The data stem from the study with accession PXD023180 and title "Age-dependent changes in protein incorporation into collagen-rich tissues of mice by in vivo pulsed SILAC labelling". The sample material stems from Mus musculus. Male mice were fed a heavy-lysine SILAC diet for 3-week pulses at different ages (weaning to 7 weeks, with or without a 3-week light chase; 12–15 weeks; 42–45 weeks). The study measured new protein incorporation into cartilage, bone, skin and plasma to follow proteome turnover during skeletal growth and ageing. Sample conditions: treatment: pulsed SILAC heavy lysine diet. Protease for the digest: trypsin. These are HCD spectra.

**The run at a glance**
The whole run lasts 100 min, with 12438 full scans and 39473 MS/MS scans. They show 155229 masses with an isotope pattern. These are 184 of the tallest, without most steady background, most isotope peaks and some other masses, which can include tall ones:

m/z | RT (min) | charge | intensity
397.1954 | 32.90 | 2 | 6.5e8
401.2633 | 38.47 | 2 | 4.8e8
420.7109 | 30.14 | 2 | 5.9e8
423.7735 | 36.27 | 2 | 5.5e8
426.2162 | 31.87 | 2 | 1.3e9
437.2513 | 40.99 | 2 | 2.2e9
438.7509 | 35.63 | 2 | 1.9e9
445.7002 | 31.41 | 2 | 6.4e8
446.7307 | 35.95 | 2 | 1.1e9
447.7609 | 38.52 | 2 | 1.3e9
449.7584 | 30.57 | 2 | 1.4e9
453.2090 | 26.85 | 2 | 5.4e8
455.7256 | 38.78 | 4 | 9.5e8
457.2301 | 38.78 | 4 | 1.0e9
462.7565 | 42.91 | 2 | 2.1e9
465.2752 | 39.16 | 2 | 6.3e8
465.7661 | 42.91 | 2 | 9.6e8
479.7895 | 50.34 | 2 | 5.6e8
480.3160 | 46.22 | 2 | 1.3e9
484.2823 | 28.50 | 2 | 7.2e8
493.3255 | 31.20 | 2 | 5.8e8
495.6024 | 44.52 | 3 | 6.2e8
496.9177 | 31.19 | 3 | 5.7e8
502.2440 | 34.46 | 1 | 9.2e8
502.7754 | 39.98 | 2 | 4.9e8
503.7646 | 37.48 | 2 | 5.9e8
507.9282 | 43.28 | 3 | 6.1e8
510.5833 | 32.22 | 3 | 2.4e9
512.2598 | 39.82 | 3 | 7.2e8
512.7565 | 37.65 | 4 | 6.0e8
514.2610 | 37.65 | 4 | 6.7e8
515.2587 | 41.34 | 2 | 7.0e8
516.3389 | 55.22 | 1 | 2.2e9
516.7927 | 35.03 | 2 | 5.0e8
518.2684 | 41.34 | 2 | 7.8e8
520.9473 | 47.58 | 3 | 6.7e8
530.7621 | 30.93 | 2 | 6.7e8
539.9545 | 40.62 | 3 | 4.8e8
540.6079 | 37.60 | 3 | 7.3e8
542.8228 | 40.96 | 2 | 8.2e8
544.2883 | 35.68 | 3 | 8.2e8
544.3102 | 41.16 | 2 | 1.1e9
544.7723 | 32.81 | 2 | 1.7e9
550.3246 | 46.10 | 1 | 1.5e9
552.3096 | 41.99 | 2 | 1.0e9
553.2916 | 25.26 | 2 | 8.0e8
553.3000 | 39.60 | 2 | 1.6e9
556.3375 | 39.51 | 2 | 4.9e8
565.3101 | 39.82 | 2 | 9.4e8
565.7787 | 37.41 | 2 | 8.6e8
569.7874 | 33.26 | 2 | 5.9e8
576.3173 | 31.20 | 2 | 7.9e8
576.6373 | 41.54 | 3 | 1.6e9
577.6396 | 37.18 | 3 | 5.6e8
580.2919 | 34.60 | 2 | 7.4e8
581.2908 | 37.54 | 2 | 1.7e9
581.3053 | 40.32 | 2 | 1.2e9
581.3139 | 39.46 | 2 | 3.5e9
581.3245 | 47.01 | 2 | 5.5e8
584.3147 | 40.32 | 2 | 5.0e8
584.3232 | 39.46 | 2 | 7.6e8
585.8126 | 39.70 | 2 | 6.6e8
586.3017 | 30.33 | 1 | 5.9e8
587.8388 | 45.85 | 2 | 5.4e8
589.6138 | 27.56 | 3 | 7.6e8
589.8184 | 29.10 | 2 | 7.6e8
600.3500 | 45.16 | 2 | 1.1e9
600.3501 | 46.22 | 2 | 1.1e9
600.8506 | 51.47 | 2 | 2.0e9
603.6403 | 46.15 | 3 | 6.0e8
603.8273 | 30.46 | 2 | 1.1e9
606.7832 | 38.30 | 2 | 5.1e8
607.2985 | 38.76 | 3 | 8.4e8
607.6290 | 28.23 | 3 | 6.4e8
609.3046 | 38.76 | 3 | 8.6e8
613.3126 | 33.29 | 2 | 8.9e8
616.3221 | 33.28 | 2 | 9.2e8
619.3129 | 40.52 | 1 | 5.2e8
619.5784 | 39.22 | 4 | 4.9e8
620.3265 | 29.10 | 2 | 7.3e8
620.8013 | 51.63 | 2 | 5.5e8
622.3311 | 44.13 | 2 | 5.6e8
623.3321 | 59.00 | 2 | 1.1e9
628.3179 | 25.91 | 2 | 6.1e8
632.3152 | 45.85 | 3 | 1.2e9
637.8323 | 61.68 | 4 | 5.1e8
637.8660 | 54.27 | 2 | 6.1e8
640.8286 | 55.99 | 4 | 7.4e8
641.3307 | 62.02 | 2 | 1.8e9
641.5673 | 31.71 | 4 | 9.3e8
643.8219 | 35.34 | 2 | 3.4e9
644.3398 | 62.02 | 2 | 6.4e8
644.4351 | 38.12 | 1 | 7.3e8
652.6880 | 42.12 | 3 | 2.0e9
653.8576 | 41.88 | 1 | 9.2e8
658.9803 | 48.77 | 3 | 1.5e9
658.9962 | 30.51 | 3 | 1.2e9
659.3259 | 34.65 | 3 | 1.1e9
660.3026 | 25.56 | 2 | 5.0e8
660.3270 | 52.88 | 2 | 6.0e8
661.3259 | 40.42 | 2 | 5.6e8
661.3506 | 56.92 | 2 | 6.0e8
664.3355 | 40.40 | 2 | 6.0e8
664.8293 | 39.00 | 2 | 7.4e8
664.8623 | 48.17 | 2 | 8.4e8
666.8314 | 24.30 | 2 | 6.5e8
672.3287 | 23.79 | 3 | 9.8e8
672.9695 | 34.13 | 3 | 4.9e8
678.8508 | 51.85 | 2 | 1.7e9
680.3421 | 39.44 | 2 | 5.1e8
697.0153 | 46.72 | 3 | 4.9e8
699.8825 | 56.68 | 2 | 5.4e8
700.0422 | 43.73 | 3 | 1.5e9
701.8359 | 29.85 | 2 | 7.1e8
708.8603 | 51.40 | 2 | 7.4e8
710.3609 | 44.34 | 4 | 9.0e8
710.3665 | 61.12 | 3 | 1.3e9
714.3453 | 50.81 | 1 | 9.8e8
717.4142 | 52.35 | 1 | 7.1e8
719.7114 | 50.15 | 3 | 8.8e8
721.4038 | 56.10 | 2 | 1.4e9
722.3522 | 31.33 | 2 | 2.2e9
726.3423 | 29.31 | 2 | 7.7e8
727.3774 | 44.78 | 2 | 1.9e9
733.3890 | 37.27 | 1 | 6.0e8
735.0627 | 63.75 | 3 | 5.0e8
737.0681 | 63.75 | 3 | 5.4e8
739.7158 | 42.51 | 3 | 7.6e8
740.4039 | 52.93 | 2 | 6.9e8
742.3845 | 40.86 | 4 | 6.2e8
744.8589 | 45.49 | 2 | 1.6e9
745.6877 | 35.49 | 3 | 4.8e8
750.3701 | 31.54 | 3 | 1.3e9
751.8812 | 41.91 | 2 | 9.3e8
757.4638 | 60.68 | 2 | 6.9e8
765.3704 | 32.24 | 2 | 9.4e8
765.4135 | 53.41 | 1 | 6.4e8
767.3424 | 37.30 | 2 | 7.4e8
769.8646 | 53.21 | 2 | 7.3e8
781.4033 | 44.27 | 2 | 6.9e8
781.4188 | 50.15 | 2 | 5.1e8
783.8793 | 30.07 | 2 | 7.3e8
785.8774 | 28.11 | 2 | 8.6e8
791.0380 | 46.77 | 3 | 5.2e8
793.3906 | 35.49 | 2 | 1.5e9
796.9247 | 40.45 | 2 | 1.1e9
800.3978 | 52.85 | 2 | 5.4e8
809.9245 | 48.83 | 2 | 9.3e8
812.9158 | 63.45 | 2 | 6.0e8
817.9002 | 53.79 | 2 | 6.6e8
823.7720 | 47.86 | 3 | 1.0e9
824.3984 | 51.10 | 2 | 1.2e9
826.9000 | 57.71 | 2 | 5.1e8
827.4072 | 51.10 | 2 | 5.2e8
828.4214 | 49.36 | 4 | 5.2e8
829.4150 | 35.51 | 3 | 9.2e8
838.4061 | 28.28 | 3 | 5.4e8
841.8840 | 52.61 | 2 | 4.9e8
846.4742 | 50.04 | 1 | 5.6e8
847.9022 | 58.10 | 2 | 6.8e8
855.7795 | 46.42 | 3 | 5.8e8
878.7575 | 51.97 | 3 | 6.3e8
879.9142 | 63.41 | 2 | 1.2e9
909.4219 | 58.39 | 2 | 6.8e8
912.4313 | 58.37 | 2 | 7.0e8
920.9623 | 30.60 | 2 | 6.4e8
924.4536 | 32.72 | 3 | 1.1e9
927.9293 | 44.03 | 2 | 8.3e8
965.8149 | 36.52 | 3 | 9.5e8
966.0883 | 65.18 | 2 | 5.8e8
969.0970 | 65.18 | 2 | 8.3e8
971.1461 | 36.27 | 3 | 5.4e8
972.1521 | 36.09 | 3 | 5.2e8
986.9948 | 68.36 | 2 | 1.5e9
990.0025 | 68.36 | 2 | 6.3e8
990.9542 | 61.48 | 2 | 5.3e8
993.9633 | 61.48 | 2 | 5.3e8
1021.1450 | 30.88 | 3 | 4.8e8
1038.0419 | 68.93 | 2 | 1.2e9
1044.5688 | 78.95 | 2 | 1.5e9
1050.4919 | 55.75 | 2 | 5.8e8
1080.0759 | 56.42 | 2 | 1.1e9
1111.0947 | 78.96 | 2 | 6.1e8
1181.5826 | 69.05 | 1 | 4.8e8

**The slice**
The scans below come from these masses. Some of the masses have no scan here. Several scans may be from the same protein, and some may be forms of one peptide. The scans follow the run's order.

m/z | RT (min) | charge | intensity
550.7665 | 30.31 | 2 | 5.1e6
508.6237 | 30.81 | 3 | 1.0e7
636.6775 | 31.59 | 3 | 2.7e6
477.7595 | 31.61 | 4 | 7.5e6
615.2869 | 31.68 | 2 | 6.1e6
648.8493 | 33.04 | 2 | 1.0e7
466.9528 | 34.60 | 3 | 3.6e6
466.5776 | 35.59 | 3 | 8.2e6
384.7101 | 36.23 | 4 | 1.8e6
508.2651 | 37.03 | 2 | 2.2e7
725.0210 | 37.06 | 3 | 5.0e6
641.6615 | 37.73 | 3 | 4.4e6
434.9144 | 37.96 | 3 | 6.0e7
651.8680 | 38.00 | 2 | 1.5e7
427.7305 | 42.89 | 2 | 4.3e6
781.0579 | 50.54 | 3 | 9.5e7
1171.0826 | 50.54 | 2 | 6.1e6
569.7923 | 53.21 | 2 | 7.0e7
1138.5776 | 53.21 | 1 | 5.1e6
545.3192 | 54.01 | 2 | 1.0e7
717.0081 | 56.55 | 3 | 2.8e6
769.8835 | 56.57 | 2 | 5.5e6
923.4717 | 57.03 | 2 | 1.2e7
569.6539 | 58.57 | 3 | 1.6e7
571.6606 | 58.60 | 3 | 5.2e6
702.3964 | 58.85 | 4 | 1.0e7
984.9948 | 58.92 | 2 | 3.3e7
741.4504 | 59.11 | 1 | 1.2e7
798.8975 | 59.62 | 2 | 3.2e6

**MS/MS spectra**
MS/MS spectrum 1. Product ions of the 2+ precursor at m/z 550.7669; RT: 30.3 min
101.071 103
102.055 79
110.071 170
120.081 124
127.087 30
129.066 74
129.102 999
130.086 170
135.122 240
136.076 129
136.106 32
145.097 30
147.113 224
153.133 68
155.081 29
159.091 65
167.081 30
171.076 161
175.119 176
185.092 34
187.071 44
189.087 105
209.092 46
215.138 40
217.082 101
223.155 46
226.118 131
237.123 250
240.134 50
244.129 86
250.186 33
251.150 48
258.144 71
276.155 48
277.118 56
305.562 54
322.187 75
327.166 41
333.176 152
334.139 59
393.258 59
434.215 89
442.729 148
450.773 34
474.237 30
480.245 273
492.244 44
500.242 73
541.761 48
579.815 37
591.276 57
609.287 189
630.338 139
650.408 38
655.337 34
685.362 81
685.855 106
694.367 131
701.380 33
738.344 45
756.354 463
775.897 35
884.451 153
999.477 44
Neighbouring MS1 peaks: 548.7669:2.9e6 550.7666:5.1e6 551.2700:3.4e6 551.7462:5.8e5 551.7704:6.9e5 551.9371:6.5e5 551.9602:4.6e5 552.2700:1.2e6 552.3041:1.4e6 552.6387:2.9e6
Identified fragments: 147.11 = y1, 276.16 = y2, 333.18 = y3, 480.25 = y4, 609.29 = y5, 756.35 = y6, 884.45 = y7, 442.73 = y7^2, 999.48 = y8, 500.24 = y8^2, 217.08 = b2, 492.24 = b4, 129.10 = y1-H2O, 130.09 = y1-NH3, 258.14 = y2-H2O, 591.28 = y5-H2O, 738.34 = y6-H2O, 434.22 = y7-NH3^2, 327.17 = b3-H2O, 474.24 = b4-H2O, 189.09 = a2, 541.76 = p-H2O^2, 334.14 = int(EFG), 102.06 = immonium E, 120.08 = immonium F
Ranking:
  TDKFEFGEK, probability 99%
Source protein: Troponin T, fast skeletal muscle (Tnnt3, Q9QZ47)

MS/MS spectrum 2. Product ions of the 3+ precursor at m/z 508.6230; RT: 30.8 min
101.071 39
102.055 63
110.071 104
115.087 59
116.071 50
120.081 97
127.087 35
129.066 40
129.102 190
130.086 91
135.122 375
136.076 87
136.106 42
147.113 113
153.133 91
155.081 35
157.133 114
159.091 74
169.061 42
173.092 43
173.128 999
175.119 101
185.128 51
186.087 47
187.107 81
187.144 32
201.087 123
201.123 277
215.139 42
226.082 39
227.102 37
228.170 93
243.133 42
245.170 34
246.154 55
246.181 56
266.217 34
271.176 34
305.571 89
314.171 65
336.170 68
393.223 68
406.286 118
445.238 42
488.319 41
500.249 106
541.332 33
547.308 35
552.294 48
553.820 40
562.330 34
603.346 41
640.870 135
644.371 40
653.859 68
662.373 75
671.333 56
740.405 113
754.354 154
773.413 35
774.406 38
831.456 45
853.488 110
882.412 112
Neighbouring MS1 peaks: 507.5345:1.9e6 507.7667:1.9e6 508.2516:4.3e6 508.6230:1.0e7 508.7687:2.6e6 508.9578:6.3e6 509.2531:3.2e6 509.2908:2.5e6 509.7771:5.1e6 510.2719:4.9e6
Identified fragments: 147.11 = y1, 246.18 = y2, 488.32 = y4, 603.35 = y5, 740.41 = y6, 853.49 = y7, 562.33 = y9^2, 662.37 = y11^2, 201.12 = b2, 129.10 = y1-H2O, 130.09 = y1-NH3, 228.17 = y2-H2O, 553.82 = y9-NH3^2, 653.86 = y11-NH3^2, 173.13 = a2, 314.17 = int(LAE), 102.06 = immonium E, 110.07 = immonium H
Ranking:
  SLAELR[Deamidated]IHDNKVK, probability 85%
Source protein: Asporin (Aspn, Q99MQ4)

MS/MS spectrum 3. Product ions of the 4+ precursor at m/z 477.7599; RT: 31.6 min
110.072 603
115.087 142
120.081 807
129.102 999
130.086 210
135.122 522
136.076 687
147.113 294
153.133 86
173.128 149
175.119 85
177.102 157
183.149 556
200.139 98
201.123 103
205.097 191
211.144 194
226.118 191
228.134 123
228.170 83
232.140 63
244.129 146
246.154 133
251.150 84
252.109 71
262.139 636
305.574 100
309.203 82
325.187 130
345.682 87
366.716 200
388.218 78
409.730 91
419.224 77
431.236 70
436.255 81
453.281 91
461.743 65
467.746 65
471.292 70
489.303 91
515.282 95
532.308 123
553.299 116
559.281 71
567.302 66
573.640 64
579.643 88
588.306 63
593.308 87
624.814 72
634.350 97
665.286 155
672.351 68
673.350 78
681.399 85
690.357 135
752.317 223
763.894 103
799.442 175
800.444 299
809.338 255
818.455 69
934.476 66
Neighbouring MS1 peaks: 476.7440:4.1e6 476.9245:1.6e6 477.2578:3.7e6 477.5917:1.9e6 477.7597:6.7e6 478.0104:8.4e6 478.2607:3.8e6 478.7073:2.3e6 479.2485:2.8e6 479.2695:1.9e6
Identified fragments: 147.11 = y1, 262.14 = y2, 419.22 = y3, 532.31 = y4, 388.22 = y6^2, 453.28 = b4, 681.40 = b6, 818.46 = b7, 409.73 = b7^2, 567.30 = b10^2, 624.81 = b11^2, 129.10 = y1-H2O, 130.09 = y1-NH3, 244.13 = y2-H2O, 515.28 = y4-NH3, 436.26 = b4-NH3, 800.44 = b7-H2O, 325.19 = int(PLN), 553.30 = int(PLNID), 690.36 = int(PLNIDH), 110.07 = immonium H
Ranking:
  KPLNIDHLSDDKLR[Deamidated]DK, probability 90%
Source protein: Troponin T, fast skeletal muscle (Tnnt3, Q9QZ47)

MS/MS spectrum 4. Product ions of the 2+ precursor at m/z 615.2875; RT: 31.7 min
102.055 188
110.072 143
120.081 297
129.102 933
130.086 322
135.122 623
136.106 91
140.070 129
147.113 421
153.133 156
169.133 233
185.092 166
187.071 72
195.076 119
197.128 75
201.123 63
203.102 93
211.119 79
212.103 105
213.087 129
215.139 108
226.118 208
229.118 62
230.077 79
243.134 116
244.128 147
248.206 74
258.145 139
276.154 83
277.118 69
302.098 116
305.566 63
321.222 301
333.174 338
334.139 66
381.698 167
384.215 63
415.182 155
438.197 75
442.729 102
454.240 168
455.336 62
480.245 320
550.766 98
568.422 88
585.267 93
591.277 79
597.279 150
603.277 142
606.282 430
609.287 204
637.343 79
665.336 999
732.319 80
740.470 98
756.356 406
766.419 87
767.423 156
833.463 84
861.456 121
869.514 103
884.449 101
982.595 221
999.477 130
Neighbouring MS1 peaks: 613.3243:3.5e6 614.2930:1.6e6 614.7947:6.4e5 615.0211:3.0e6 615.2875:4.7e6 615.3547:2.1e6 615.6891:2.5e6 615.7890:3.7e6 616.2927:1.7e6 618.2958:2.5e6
Compared with scan 1, this peptide measures about 129.04 Da heavier. Recurring here: scan 1's y2, y3, y4, y5, y6, y7, y7^2 and y8.
Identified fragments: 147.11 = y1, 276.15 = y2, 333.17 = y3, 480.25 = y4, 609.29 = y5, 756.36 = y6, 884.45 = y7, 442.73 = y7^2, 999.48 = y8, 550.77 = y9^2, 129.10 = y1-H2O, 130.09 = y1-NH3, 258.15 = y2-H2O, 591.28 = y5-H2O, 213.09 = b2-H2O, 603.28 = b5-H2O, 732.32 = b6-H2O, 102.06 = a1, 203.10 = a2, 606.28 = p-H2O^2, 334.14 = int(EFG), 120.08 = immonium F
Ranking:
  ETDKFEFGEK, probability 99%
Source protein: Troponin T, fast skeletal muscle (Tnnt3, Q9QZ47)

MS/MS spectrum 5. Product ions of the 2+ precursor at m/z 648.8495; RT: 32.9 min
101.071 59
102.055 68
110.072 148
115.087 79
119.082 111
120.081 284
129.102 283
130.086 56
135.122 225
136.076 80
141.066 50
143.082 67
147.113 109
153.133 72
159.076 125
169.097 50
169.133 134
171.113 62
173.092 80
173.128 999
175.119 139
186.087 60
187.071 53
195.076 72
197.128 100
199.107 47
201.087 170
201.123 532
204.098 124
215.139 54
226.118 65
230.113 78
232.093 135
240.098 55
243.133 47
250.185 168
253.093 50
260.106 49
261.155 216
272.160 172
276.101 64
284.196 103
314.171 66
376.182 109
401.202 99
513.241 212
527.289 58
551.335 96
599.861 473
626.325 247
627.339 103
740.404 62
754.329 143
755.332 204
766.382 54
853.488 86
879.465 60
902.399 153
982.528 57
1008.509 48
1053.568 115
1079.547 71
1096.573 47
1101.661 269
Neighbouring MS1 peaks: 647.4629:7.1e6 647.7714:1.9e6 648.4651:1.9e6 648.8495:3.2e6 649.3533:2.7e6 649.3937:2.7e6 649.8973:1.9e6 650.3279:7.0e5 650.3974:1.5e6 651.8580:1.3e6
Compared with scan 2, the neutral mass is about 227.16 Da lighter. The peaks in common include that scan's b2 and y1. Moved by the same mass: that scan's y4 to 261.16 (y2 here), y5 to 376.18 (y3 here), y6 to 513.24 (y4 here), y7 to 626.33 (y5 here).
Identified fragments: 147.11 = y1, 261.16 = y2, 376.18 = y3, 513.24 = y4, 626.33 = y5, 1096.57 = y9, 201.12 = b2, 272.16 = b3, 401.20 = b4, 129.10 = y1-H2O, 130.09 = y1-NH3, 766.38 = y6-NH3, 879.47 = y7-NH3, 1008.51 = y8-NH3, 1079.55 = y9-NH3, 173.13 = a2, 314.17 = int(LAE), 102.06 = immonium E, 110.07 = immonium H
Ranking:
  SLAELR[Deamidated]IHDNK, probability 90%
Source protein: Asporin (Aspn, Q99MQ4)

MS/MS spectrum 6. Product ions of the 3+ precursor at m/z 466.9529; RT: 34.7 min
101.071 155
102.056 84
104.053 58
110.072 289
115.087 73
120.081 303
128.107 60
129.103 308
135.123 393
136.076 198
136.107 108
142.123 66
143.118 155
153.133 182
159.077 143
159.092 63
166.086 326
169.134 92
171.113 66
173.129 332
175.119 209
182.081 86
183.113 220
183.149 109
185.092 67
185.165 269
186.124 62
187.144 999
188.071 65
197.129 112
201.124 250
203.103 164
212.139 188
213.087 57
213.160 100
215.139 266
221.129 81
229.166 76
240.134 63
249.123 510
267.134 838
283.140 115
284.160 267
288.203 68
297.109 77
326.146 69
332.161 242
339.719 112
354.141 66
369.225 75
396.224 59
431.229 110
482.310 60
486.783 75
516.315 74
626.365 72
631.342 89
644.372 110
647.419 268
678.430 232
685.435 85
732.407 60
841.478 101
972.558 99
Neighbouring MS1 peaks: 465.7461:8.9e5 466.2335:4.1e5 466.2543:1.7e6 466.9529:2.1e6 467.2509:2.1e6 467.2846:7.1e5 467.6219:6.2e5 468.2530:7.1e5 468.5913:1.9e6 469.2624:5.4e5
Identified fragments: 153.13 = y1, 183.15 = y3^2, 647.42 = y6, 972.56 = y9, 486.78 = y9^2, 215.14 = b2, 135.12 = y1-H2O, 136.11 = y1-NH3, 197.13 = b2-H2O, 187.14 = a2, 283.14 = int(PGQ), 326.15 = int(TSH), 396.22 = int(PGQI), 101.07 = immonium Q, 110.07 = immonium H
Ranking:
  TIVITSHPGQIVK[Label:13C(6)], probability 70%
Source protein: DnaJ homolog subfamily A member 1 (Dnaja1, P63037), if the peptide is right

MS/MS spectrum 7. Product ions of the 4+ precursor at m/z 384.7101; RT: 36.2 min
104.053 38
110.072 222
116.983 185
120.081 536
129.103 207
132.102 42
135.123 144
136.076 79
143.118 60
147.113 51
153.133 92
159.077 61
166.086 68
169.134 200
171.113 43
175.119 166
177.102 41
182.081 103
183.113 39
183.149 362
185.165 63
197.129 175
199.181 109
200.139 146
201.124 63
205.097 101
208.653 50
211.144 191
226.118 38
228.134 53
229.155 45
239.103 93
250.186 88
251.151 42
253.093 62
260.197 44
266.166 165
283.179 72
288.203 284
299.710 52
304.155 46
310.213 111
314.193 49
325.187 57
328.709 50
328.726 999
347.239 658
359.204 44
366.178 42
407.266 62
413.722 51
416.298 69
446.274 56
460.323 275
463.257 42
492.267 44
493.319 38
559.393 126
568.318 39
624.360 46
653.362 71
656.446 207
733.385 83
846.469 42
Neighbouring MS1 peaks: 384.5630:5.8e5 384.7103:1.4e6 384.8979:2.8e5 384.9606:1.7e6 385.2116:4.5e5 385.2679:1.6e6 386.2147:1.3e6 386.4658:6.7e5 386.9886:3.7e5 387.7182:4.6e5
Identified fragments: 175.12 = y1, 288.20 = y2, 416.30 = y3, 208.65 = y3^2, 266.17 = y4^2, 733.39 = y6, 846.47 = y7, 492.27 = y8^2, 211.14 = b2, 325.19 = b3, 200.14 = y3-NH3^2, 183.15 = a2, 366.18 = int(IDH), 110.07 = immonium H
Ranking:
  PLNIDHLSDDKLR, probability 99%
Source protein: Troponin T, fast skeletal muscle (Tnnt3, Q9QZ47)

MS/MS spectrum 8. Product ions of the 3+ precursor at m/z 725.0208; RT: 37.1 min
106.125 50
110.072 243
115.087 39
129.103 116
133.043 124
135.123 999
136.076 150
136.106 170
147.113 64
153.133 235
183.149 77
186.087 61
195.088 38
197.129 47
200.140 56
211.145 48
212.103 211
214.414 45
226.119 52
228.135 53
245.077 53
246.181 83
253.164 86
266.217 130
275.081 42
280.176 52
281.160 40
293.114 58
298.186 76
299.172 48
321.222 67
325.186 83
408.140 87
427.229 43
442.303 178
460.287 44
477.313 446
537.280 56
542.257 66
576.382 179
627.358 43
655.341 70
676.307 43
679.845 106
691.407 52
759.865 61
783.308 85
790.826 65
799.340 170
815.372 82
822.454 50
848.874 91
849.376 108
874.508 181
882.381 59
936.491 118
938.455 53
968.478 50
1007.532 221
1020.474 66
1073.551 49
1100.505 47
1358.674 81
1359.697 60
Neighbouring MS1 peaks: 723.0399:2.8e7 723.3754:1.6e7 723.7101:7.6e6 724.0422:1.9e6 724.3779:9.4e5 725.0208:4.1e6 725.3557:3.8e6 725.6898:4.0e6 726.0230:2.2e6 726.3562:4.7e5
Identified fragments: 153.13 = y1, 266.22 = y2, 477.31 = y4, 576.38 = y5, 691.41 = y6, 822.45 = y7, 936.49 = y8, 1073.55 = y9, 537.28 = y9^2, 1358.67 = y12, 679.85 = y12^2, 759.87 = y13^2, 298.19 = b2, 427.23 = b3, 542.26 = b4, 655.34 = b5, 815.37 = b6, 1100.51 = b9, 676.31 = b11^2, 799.34 = b13^2, 848.87 = b14^2, 135.12 = y1-H2O, 136.11 = y1-NH3, 460.29 = y4-NH3, 280.18 = b2-H2O, 281.16 = b2-NH3, 790.83 = b13-NH3^2, 197.13 = int(VP), 200.14 = int(NI-CO), 212.10 = int(PN), 228.14 = int(NI), 245.08 = int(ED), 293.11 = int(YE), 325.19 = int(PNI), 408.14 = int(YED), 110.07 = immonium H, 133.04 = immonium C(cam), 136.08 = immonium Y, 849.38 = b14^2 13C
Ranking:
  K[Label:13C(6)]YEDIC[Carbamidomethyl]PSTHNMDVPNIK[Label:13C(6)], probability 99%
Source protein: Eukaryotic translation initiation factor 5A-1 (Eif5a, P63242) (or a close relative)

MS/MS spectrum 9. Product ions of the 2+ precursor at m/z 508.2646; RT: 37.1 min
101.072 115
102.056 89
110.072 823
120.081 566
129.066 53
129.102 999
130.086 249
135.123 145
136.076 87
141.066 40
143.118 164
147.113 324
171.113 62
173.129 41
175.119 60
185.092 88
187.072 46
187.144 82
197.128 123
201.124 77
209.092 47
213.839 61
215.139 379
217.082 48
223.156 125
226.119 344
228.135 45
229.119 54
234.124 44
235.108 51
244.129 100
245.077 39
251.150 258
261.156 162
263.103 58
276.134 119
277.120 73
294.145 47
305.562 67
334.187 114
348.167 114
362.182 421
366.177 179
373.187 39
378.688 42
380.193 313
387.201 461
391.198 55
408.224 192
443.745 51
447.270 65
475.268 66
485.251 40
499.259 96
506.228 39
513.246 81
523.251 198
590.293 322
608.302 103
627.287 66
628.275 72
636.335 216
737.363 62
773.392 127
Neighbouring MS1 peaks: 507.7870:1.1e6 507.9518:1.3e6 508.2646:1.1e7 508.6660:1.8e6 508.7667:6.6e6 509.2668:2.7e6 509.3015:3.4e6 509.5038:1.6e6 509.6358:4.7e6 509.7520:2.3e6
Identified fragments: 147.11 = y1, 261.16 = y2, 408.22 = y3, 523.25 = y4, 636.34 = y5, 773.39 = y6, 387.20 = y6^2, 443.75 = y7^2, 380.19 = b3, 608.30 = b5, 129.10 = y1-H2O, 130.09 = y1-NH3, 244.13 = y2-NH3, 391.20 = y3-NH3, 506.23 = y4-NH3, 378.69 = y6-NH3^2, 362.18 = b3-H2O, 475.27 = b4-H2O, 590.29 = b5-H2O, 737.36 = b6-H2O, 102.06 = a1, 215.14 = a2, 499.26 = p-H2O^2, 201.12 = int(LD-CO), 223.16 = int(LH-CO), 229.12 = int(LD), 235.11 = int(DF-CO), 251.15 = int(LH), 263.10 = int(DF), 366.18 = int(HLD), 513.25 = int(HLDF), 110.07 = immonium H, 120.08 = immonium F
Ranking:
  ELHLDFNK, probability 99%
Source protein: Asporin (Aspn, Q99MQ4)

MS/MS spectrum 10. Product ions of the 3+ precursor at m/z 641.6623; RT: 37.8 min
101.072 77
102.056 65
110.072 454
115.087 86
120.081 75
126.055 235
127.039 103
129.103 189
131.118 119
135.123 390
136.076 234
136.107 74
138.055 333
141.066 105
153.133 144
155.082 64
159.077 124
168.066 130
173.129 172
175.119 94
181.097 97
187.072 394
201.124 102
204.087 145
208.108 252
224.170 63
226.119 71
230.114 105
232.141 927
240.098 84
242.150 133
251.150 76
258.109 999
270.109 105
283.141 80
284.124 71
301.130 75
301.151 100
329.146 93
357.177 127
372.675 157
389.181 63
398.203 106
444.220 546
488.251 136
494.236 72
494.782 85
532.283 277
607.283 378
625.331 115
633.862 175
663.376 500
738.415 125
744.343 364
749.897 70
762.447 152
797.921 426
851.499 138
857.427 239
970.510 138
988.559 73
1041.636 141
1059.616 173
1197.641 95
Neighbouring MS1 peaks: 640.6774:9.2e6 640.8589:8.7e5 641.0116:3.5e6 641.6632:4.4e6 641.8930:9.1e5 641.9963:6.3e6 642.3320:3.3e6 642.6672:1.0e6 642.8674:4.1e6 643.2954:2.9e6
Identified fragments: 175.12 = y1, 232.14 = y2, 444.22 = y4, 607.28 = y5, 744.34 = y6, 372.68 = y6^2, 857.43 = y7, 970.51 = y8, 1197.64 = y10, 663.38 = y11^2, 797.92 = y14^2, 187.07 = b2, 258.11 = b3, 329.15 = b4, 240.10 = b3-H2O, 159.08 = a2, 230.11 = a3, 301.15 = a4, 155.08 = int(PG), 226.12 = int(APG), 251.15 = int(LH), 270.11 = int(PGD), 301.13 = int(HY), 398.20 = int(PGDK), 625.33 = int(PGDKNL), 110.07 = immonium H, 136.08 = immonium Y
Ranking:
  ADAAPGDKNLLLHYPDGR, probability 99%
Source protein: Isoform 2 of Sarcalumenin (Srl, Q7TQ48-1)

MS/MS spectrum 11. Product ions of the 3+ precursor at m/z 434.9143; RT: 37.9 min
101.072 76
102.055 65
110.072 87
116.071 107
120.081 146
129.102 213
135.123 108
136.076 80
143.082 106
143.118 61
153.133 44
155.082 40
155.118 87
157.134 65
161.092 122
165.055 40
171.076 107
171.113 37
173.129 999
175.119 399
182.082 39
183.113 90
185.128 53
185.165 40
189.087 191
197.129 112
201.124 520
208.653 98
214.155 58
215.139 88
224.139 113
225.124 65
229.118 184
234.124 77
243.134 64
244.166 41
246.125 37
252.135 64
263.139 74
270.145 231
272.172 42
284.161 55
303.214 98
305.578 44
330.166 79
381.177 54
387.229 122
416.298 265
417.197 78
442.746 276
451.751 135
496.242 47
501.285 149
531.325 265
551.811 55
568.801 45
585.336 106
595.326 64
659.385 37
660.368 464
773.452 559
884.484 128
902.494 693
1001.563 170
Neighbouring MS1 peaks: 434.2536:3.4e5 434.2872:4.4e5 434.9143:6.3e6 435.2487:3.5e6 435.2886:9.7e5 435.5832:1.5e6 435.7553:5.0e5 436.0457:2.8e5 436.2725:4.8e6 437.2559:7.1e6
Identified fragments: 175.12 = y1, 303.21 = y2, 416.30 = y3, 208.65 = y3^2, 531.33 = y4, 660.37 = y5, 773.45 = y6, 387.23 = y6^2, 902.49 = y7, 451.75 = y7^2, 1001.56 = y8, 501.29 = y8^2, 551.81 = y9^2, 595.33 = y10^2, 201.12 = b2, 884.48 = y7-H2O, 442.75 = y7-H2O^2, 183.11 = b2-H2O, 284.16 = b3-H2O, 173.13 = a2, 161.09 = int(ST-CO), 171.08 = int(ST-H2O), 189.09 = int(ST), 215.14 = int(EL-CO), 225.12 = int(EL-H2O), 229.12 = int(VE), 243.13 = int(EL), 330.17 = int(TVE), 417.20 = int(STVE), 102.06 = immonium E
Ranking:
  ISTVELEDLKR, probability 99%
Source protein: Asporin (Aspn, Q99MQ4)

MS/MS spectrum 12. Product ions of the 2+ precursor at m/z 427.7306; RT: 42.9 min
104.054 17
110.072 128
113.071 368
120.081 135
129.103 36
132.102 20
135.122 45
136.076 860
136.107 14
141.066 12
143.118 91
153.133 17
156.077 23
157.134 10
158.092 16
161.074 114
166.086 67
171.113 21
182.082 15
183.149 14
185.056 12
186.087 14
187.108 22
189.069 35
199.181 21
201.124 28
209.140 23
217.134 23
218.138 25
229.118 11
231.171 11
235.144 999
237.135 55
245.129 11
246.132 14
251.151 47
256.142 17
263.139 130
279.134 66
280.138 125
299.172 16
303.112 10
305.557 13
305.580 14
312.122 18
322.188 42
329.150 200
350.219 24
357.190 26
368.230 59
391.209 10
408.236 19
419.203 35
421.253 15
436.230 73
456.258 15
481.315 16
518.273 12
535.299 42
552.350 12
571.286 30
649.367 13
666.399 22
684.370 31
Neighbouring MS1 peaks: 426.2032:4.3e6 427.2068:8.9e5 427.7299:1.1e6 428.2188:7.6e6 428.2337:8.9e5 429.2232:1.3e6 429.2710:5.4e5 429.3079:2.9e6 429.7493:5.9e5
Identified fragments: 132.10 = y1, 231.17 = y2, 368.23 = y3, 481.32 = y4, 552.35 = y5, 666.40 = y6, 189.07 = b2, 303.11 = b3, 350.22 = y3-H2O, 649.37 = y6-NH3, 161.07 = a2, 104.05 = immonium M, 110.07 = immonium H
Ranking:
  GMNALHVL, probability 90%
Source protein: Asporin (Aspn, Q99MQ4)

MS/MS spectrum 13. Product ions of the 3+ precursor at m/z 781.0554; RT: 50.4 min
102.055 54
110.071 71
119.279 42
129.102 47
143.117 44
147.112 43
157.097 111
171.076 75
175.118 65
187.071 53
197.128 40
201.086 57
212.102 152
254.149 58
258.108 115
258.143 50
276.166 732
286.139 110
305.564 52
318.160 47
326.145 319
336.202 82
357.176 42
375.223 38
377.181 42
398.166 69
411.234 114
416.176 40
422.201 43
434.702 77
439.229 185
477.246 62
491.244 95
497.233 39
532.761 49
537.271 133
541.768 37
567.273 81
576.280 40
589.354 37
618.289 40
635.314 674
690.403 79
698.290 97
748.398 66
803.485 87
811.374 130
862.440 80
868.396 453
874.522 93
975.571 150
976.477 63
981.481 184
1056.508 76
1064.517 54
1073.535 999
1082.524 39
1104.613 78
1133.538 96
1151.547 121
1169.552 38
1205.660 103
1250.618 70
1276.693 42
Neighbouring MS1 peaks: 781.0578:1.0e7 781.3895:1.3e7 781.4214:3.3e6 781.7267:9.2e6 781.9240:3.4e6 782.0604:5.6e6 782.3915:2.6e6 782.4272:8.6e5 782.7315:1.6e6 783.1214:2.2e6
Identified fragments: 175.12 = y1, 276.17 = y2, 635.31 = y5, 318.16 = y5^2, 748.40 = y6, 862.44 = y7, 976.48 = y8, 1073.54 = y9, 537.27 = y9^2, 336.20 = b3, 698.29 = b6, 811.37 = b7, 868.40 = b8, 434.70 = b8^2, 981.48 = b9, 491.24 = b9^2, 1082.52 = b10, 541.77 = b10^2, 1169.55 = b11, 618.29 = y5-NH3, 1056.51 = y9-NH3, 1064.52 = b10-H2O, 532.76 = b10-H2O^2, 1151.55 = b11-H2O, 576.28 = b11-H2O^2, 1250.62 = b12-H2O, 197.13 = int(VP), 212.10 = int(PN), 326.15 = int(PNN), 439.23 = int(PNNI), 110.07 = immonium H
Ranking:
  VVHC[Carbamidomethyl]SDLGLTSVPNNIPFDTR, probability 99%
Source protein: Asporin (Aspn, Q99MQ4)
Probable co-eluting peptide: VGEATETALTTLVEK (2+, m/z 781.42): 147.11 = y1, 157.10 = b2, 286.14 = b3, 357.18 = b4, 375.22 = y3, 589.35 = y5, 690.40 = y6, 803.49 = y7, 874.52 = y8, 975.57 = y9, 1104.61 = y10, 1205.66 = y11, 1276.69 = y12

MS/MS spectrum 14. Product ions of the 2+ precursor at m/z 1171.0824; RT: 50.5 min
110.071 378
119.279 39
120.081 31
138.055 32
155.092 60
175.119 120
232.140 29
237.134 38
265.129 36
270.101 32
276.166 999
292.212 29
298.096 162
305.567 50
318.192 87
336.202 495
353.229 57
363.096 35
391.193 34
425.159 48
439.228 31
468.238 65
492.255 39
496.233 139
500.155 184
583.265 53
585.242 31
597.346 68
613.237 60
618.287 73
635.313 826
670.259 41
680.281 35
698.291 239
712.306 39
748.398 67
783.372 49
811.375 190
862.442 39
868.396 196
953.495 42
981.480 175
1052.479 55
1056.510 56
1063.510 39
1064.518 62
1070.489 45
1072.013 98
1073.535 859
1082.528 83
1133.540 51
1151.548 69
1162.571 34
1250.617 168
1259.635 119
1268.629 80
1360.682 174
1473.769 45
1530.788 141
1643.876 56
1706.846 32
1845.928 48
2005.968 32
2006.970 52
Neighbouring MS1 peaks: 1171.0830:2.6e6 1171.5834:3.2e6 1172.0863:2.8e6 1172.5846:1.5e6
Same neutral mass as scan 13, at another charge and at about the same time. Shared peaks include scan 13's b9, b10, y1, y2, y5, y6, y7 and y9.
Identified fragments: 175.12 = y1, 276.17 = y2, 391.19 = y3, 635.31 = y5, 748.40 = y6, 862.44 = y7, 1073.54 = y9, 1259.64 = y11, 1360.68 = y12, 1473.77 = y13, 1530.79 = y14, 1643.88 = y15, 1845.93 = y17, 2005.97 = y18, 1072.01 = y19^2, 336.20 = b3, 496.23 = b4, 583.27 = b5, 698.29 = b6, 811.38 = b7, 868.40 = b8, 981.48 = b9, 1082.53 = b10, 1268.63 = b12, 1706.85 = b16, 618.29 = y5-NH3, 1056.51 = y9-NH3, 1063.51 = y19-NH3^2, 318.19 = b3-H2O, 680.28 = b6-H2O, 1064.52 = b10-H2O, 1151.55 = b11-H2O, 1250.62 = b12-H2O, 468.24 = a4, 1162.57 = p-NH3^2, 237.13 = int(VH), 270.10 = int(HC[Carbamidomethyl]-CO), 298.10 = int(HC[Carbamidomethyl]), 363.10 = int(C[Carbamidomethyl]SD), 439.23 = int(PNNI), 500.16 = int(HC[Carbamidomethyl]SD), 110.07 = immonium H, 120.08 = immonium F, 2006.97 = y18 13C
Ranking:
  VVHC[Carbamidomethyl]SDLGLTSVPNNIPFDTR, probability 99%
Source protein: Asporin (Aspn, Q99MQ4)

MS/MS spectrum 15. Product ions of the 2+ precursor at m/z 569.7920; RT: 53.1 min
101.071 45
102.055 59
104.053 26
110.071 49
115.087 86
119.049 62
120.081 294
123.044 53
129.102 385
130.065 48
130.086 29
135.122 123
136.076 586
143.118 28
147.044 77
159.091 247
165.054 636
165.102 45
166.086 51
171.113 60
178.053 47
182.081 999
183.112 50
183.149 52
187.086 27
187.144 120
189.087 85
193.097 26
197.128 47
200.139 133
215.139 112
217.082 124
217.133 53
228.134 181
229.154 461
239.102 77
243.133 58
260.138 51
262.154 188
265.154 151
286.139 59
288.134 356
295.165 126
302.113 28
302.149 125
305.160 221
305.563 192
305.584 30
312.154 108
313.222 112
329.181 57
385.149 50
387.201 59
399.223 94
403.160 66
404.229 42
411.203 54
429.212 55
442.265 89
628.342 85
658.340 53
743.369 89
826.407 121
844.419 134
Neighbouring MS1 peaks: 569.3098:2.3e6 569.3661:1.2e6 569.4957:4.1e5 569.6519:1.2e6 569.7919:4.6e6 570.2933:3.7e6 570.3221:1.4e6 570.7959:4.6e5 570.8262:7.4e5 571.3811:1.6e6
Identified fragments: 182.08 = y1, 295.17 = y2, 200.14 = b2, 329.18 = b3, 442.27 = b4, 628.34 = b5, 743.37 = b6, 844.42 = b7, 183.11 = b2-NH3, 312.15 = b3-NH3, 826.41 = b7-H2O, 385.15 = int(WDT-H2O), 403.16 = int(WDT), 411.20 = int(ELW-H2O), 429.21 = int(ELW), 102.06 = immonium E, 136.08 = immonium Y, 159.09 = immonium W
Ranking:
  AKELWDTLY, probability 99%
Source protein: Troponin T, fast skeletal muscle (Tnnt3, Q9QZ47)

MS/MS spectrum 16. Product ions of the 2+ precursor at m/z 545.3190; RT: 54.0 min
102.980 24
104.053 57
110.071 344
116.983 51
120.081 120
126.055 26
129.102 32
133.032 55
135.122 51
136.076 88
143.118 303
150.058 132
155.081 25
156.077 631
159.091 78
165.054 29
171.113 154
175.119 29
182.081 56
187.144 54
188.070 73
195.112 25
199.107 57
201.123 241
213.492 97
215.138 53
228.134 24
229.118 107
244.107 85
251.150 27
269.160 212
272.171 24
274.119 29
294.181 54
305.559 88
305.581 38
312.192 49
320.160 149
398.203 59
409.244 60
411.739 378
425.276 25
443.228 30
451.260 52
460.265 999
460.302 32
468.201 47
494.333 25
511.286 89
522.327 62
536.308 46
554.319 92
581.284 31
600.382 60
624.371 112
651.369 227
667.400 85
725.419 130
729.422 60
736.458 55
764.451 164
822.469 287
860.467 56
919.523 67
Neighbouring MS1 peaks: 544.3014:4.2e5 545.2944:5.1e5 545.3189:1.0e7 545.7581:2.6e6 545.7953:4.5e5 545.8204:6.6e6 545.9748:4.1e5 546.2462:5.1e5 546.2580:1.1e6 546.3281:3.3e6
Identified fragments: 156.08 = y1, 269.16 = y2, 398.20 = y3, 511.29 = y4, 624.37 = y5, 725.42 = y6, 822.47 = y7, 411.74 = y7^2, 919.52 = y8, 460.27 = y8^2, 171.11 = b2, 251.15 = y2-H2O, 451.26 = y8-H2O^2, 143.12 = a2, 536.31 = p-H2O^2, 187.14 = int(TL-CO), 195.11 = int(PP), 199.11 = int(PT), 215.14 = int(TL), 294.18 = int(PTL-H2O), 312.19 = int(PTL), 409.24 = int(LPPT), 425.28 = int(PTLL), 522.33 = int(PPTLL), 554.32 = int(PTLLE), 651.37 = int(PPTLLE), 667.40 = int(PTLLEL), 110.07 = immonium H
Ranking:
  GLPPTLLELH, probability 99%
Source protein: Asporin (Aspn, Q99MQ4)

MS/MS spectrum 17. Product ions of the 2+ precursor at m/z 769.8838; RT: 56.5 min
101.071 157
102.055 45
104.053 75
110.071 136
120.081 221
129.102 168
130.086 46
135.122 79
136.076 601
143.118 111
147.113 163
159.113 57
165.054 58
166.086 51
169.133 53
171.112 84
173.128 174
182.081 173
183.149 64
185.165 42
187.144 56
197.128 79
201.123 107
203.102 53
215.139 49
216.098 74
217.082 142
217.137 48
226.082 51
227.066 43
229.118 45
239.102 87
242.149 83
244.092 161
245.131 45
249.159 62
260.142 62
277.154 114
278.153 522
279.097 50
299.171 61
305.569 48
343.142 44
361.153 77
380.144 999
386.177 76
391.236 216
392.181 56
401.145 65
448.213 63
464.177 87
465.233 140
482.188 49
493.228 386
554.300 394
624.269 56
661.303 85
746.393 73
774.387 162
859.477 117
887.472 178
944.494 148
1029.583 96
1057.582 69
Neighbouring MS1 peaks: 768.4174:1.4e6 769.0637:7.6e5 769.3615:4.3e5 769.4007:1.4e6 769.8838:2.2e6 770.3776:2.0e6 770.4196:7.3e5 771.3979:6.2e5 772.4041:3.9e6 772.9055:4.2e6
Identified fragments: 182.08 = y1, 239.10 = y2, 482.19 = y4, 386.18 = b3, 661.30 = b5, 774.39 = b6, 887.47 = b7, 944.49 = b8, 1057.58 = b9, 464.18 = y4-H2O, 746.39 = a6, 859.48 = a7, 1029.58 = a9, 299.17 = int(GIQ), 101.07 = immonium Q, 120.08 = immonium F, 136.08 = immonium Y
Ranking:
  RNDFQLIGIQDGY, probability 99%
Source protein: Eukaryotic translation initiation factor 5A-1 (Eif5a, P63242)

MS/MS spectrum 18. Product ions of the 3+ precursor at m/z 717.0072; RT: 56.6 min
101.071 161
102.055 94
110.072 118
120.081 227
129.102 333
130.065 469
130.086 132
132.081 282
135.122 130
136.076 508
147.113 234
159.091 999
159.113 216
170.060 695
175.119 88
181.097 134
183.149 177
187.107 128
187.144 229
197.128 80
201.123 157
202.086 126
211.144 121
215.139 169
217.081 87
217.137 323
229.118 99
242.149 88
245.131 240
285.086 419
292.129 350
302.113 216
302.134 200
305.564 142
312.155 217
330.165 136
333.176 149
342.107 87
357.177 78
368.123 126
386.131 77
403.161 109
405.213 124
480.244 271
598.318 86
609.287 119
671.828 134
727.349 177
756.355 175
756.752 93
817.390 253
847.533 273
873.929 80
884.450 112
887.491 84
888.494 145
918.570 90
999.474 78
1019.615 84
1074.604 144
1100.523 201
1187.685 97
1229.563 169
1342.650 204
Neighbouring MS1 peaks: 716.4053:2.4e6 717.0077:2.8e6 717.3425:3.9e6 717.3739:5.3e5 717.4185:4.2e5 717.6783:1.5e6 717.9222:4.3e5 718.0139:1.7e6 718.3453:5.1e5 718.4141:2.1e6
Against scan 4, the neutral mass is about 919.44 Da heavier. Recurring here: that scan's y1, y3, y4, y5, y6, y7 and y8.
Identified fragments: 147.11 = y1, 333.18 = y3, 480.24 = y4, 609.29 = y5, 756.36 = y6, 884.45 = y7, 999.47 = y8, 1100.52 = y9, 1229.56 = y10, 1342.65 = y11, 671.83 = y11^2, 817.39 = y13^2, 873.93 = y14^2, 302.11 = b2, 403.16 = b3, 129.10 = y1-H2O, 130.09 = y1-NH3, 727.35 = y12-NH3^2, 312.16 = int(DTL-H2O), 330.17 = int(DTL), 405.21 = int(LYQ), 101.07 = immonium Q, 102.06 = immonium E, 120.08 = immonium F, 136.08 = immonium Y, 159.09 = immonium W
Ranking:
  WDTLYQLETDKFEFGEK, probability 99%
Source protein: Troponin T, fast skeletal muscle (Tnnt3, Q9QZ47)

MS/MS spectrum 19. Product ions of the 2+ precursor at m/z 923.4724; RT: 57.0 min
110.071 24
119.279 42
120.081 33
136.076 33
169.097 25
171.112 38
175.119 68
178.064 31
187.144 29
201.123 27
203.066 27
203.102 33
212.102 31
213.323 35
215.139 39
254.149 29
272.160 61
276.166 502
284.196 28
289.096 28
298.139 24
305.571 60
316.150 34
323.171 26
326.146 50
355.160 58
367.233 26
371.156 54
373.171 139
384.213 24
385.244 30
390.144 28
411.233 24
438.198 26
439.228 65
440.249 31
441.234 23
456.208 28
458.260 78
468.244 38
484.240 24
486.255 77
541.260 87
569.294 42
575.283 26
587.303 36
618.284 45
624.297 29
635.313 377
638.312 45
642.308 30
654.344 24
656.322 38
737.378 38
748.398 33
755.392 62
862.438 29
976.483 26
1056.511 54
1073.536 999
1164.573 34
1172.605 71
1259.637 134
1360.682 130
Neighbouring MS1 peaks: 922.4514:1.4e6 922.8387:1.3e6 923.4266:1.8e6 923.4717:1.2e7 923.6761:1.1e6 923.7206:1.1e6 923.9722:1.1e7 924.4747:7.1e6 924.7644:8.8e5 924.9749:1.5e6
Against scan 13, the neutral mass is about 495.21 Da lighter. Recurring here: that scan's y1, y2, y5, y6, y7, y8 and y9. Moved by the same mass: scan 13's b9 to 486.26 (b5 here), b10 to 587.30 (b6 here).
Identified fragments: 175.12 = y1, 276.17 = y2, 635.31 = y5, 748.40 = y6, 862.44 = y7, 976.48 = y8, 1073.54 = y9, 1172.61 = y10, 1259.64 = y11, 1360.68 = y12, 203.07 = b2, 316.15 = b3, 373.17 = b4, 486.26 = b5, 587.30 = b6, 618.28 = y5-NH3, 1056.51 = y9-NH3, 298.14 = b3-H2O, 355.16 = b4-H2O, 468.24 = b5-H2O, 569.29 = b6-H2O, 656.32 = b7-H2O, 755.39 = b8-H2O, 458.26 = a5, 171.11 = int(LG), 187.14 = int(LT-CO), 212.10 = int(PN), 215.14 = int(LT), 254.15 = int(GLT-H2O), 272.16 = int(GLT), 284.20 = int(LGL), 326.15 = int(PNN), 385.24 = int(LGLT), 439.23 = int(PNNI), 120.08 = immonium F
Ranking:
  SDLGLTSVPNNIPFDTR, probability 99%
Source protein: Asporin (Aspn, Q99MQ4)

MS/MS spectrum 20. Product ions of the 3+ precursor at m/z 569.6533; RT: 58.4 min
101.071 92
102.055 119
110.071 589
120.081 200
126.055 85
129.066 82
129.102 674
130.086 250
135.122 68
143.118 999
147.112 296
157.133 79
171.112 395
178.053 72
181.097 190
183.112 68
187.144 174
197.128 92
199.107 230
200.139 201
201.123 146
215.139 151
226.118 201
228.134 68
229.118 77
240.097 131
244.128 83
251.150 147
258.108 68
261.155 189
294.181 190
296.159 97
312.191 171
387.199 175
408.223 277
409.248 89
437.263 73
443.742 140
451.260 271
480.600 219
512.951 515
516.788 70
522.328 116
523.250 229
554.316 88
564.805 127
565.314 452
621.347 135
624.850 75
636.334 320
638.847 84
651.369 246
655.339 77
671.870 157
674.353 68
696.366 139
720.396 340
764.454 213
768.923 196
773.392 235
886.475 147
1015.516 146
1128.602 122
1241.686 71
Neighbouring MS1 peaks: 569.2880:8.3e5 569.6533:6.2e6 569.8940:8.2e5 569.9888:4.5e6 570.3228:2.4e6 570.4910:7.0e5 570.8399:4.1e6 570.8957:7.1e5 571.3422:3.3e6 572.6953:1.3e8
Relative to scan 16, this peptide measures about 617.31 Da heavier. Shared peaks include that scan's b2. Shifted by that mass: scan 16's y1 to 773.39 (y6 here), y2 to 886.48 (y7 here), y3 to 1015.52 (y8 here), y4 to 1128.60 (y9 here), y5 to 1241.69 (y10 here).
Identified fragments: 147.11 = y1, 261.16 = y2, 408.22 = y3, 523.25 = y4, 636.33 = y5, 773.39 = y6, 387.20 = y6^2, 886.48 = y7, 443.74 = y7^2, 1015.52 = y8, 1128.60 = y9, 564.81 = y9^2, 1241.69 = y10, 621.35 = y10^2, 671.87 = y11^2, 720.40 = y12^2, 480.60 = y12^3, 768.92 = y13^2, 512.95 = y13^3, 171.11 = b2, 129.10 = y1-H2O, 130.09 = y1-NH3, 244.13 = y2-NH3, 143.12 = a2, 181.10 = int(PT-H2O), 187.14 = int(TL-CO), 197.13 = int(TL-H2O), 199.11 = int(PT), 201.12 = int(LD-CO), 215.14 = int(TL), 229.12 = int(LD), 251.15 = int(LH), 294.18 = int(PTL-H2O), 296.16 = int(PPT), 312.19 = int(PTL), 522.33 = int(PPTLL), 554.32 = int(PTLLE), 651.37 = int(PPTLLE), 102.06 = immonium E, 110.07 = immonium H, 120.08 = immonium F
Ranking:
  GLPPTLLELHLDFNK, probability 99%
Source protein: Asporin (Aspn, Q99MQ4)

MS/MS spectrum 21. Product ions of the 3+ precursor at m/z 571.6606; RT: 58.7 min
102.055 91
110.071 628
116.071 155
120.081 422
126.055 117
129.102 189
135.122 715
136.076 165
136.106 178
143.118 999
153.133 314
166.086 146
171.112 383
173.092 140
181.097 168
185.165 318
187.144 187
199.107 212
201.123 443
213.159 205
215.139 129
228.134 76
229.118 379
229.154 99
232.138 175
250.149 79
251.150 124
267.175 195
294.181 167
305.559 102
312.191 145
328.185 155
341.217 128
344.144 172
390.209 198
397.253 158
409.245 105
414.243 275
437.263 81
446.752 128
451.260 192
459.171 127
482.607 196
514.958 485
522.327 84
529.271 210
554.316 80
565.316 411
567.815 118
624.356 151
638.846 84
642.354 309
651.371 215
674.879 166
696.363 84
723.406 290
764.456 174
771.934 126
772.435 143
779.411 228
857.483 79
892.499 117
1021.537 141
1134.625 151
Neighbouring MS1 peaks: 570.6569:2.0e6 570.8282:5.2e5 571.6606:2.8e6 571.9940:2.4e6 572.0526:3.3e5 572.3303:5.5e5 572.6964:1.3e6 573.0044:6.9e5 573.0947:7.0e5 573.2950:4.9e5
Compared with scan 20, this peptide measures about 6.02 Da heavier. Shared peaks include scan 20's b2. Shifted by that mass: scan 20's y1 to 153.13, y2 to 267.18, y3 to 414.24, y4 to 529.27, y5 to 642.35.
Identified fragments: 153.13 = y1, 267.18 = y2, 414.24 = y3, 529.27 = y4, 642.35 = y5, 779.41 = y6, 390.21 = y6^2, 892.50 = y7, 446.75 = y7^2, 1021.54 = y8, 1134.63 = y9, 567.82 = y9^2, 624.36 = y10^2, 674.88 = y11^2, 723.41 = y12^2, 482.61 = y12^3, 771.93 = y13^2, 514.96 = y13^3, 171.11 = b2, 135.12 = y1-H2O, 136.11 = y1-NH3, 250.15 = y2-NH3, 143.12 = a2, 181.10 = int(PT-H2O), 187.14 = int(TL-CO), 199.11 = int(PT), 201.12 = int(LD-CO), 215.14 = int(TL), 229.12 = int(LD), 251.15 = int(LH), 294.18 = int(PTL-H2O), 312.19 = int(PTL), 409.25 = int(LPPT), 522.33 = int(PPTLL), 554.32 = int(PTLLE), 651.37 = int(PPTLLE), 102.06 = immonium E, 110.07 = immonium H, 120.08 = immonium F, 772.44 = y13^2 13C
Ranking:
  GLPPTLLELHLDFNK[Label:13C(6)], probability 99%
Source protein: Asporin (Aspn, Q99MQ4)

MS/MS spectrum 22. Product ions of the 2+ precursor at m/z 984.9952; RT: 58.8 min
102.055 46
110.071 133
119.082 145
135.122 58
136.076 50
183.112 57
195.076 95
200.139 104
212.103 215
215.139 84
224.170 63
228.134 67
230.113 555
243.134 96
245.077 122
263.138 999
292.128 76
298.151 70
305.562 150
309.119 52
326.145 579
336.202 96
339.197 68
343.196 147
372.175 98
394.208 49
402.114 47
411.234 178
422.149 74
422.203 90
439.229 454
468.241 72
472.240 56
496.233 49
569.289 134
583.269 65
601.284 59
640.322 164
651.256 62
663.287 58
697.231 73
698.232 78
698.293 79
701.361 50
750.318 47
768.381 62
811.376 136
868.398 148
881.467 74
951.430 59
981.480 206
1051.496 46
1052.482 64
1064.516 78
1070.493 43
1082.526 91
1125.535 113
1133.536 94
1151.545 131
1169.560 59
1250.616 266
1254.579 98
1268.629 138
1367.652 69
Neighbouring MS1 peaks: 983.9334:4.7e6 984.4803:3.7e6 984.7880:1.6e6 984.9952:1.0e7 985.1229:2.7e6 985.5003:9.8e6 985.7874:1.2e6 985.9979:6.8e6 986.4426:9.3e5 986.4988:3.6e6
Relative to scan 13, the neutral mass is about 372.17 Da lighter. Recurring here: that scan's b3, b6, b7, b8, b9, b10 and b11. Shifted by that mass: that scan's y5 to 263.14 (y2 here), y9 to 701.36 (y6 here).
Identified fragments: 263.14 = y2, 701.36 = y6, 336.20 = b3, 496.23 = b4, 583.27 = b5, 698.29 = b6, 811.38 = b7, 868.40 = b8, 981.48 = b9, 1082.53 = b10, 1169.56 = b11, 1268.63 = b12, 1064.52 = b10-H2O, 1151.55 = b11-H2O, 1250.62 = b12-H2O, 468.24 = a4, 326.15 = int(PNN), 439.23 = int(PNNI), 110.07 = immonium H
Ranking:
  VVHC[Carbamidomethyl]SDLGLTSVPNNIPF, probability 99%
Source protein: Asporin (Aspn, Q99MQ4)

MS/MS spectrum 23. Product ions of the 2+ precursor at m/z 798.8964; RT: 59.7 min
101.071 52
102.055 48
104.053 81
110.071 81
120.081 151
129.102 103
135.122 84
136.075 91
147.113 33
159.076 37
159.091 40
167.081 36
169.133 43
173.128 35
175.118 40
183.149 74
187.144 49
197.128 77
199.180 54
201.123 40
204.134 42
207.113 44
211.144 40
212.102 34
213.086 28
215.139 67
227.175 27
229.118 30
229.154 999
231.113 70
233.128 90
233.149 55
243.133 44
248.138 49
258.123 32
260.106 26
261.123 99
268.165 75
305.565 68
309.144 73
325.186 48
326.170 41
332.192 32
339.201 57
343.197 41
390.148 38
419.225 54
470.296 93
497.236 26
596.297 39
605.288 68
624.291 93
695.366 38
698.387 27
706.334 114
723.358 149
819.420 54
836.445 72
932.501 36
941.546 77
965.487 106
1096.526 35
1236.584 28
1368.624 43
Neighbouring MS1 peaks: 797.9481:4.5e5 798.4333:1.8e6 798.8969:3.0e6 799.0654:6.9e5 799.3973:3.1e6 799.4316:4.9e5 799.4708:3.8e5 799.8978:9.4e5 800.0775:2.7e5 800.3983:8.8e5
Identified fragments: 229.15 = y2, 343.20 = y3, 624.29 = b6, 723.36 = b7, 836.45 = b8, 965.49 = b9, 1096.53 = b10, 211.14 = y2-H2O, 325.19 = y3-H2O, 326.17 = y3-NH3, 706.33 = b7-NH3, 819.42 = b8-NH3, 1236.58 = b12-H2O, 596.30 = a6, 695.37 = a7, 159.08 = int(SA), 212.10 = int(NP), 215.14 = int(LE-CO), 243.13 = int(LE), 102.06 = immonium E, 104.05 = immonium M, 110.07 = immonium H
Ranking:
  GMNALHVLEMSANPL, probability 98%
Source protein: Asporin (Aspn, Q99MQ4)

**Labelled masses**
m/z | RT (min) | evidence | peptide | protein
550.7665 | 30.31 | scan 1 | TDKFEFGEK | Tnnt3
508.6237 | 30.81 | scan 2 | SLAELR[Deamidated]IHDNKVK | Aspn
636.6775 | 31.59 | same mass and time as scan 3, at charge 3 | KPLNIDHLSDDKLR[Deamidated]DK | Tnnt3
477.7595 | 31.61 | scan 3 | KPLNIDHLSDDKLR[Deamidated]DK | Tnnt3
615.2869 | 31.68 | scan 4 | ETDKFEFGEK | Tnnt3
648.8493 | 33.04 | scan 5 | SLAELR[Deamidated]IHDNK | Aspn
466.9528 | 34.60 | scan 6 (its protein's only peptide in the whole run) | TIVITSHPGQIVK[Label:13C(6)] (uncertain) | Dnaja1, if the peptide is right (rests on one peptide)
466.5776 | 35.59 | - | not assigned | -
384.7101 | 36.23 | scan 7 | PLNIDHLSDDKLR | Tnnt3
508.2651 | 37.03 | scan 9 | ELHLDFNK | Aspn
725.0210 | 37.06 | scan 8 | K[Label:13C(6)]YEDIC[Carbamidomethyl]PSTHNMDVPNIK[Label:13C(6)] | Eif5a (or a close relative)
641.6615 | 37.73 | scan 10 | ADAAPGDKNLLLHYPDGR | Srl
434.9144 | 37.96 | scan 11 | ISTVELEDLKR | Aspn
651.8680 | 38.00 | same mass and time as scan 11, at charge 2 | ISTVELEDLKR | Aspn
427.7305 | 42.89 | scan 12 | GMNALHVL | Aspn
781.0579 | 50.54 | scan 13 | VVHC[Carbamidomethyl]SDLGLTSVPNNIPFDTR | Aspn
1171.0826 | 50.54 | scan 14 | VVHC[Carbamidomethyl]SDLGLTSVPNNIPFDTR | Aspn
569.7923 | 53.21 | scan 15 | AKELWDTLY | Tnnt3
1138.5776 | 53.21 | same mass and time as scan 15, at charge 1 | AKELWDTLY | Tnnt3
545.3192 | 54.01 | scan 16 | GLPPTLLELH | Aspn
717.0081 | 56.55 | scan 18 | WDTLYQLETDKFEFGEK | Tnnt3
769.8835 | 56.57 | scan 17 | RNDFQLIGIQDGY | Eif5a
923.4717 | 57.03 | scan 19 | SDLGLTSVPNNIPFDTR | Aspn
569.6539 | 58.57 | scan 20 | GLPPTLLELHLDFNK | Aspn
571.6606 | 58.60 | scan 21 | GLPPTLLELHLDFNK[Label:13C(6)] | Aspn
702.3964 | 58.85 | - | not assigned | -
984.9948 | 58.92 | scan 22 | VVHC[Carbamidomethyl]SDLGLTSVPNNIPF | Aspn
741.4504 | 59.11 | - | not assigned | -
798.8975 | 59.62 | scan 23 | GMNALHVLEMSANPL | Aspn

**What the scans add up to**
- Scans 1, 3, 4, 7, 15 and 18: 6 peptides of Troponin T, fast skeletal muscle (Tnnt3, Q9QZ47). These scans cover residues 198-234 of its 272 residues.
- Scans 2, 5, 9, 11, 12, 13, 14, 16, 19, 20, 21, 22 and 23: 11 peptides of Asporin (Aspn, Q99MQ4). These scans cover residues 78-98, 165-177, 186-200 and 231-256 of its 373 residues.
- Scans 8 and 17: 2 peptides of Eukaryotic translation initiation factor 5A-1 (Eif5a, P63242). These scans cover residues 68-98 of its 154 residues. 1 of the peptides could also come from a close relative.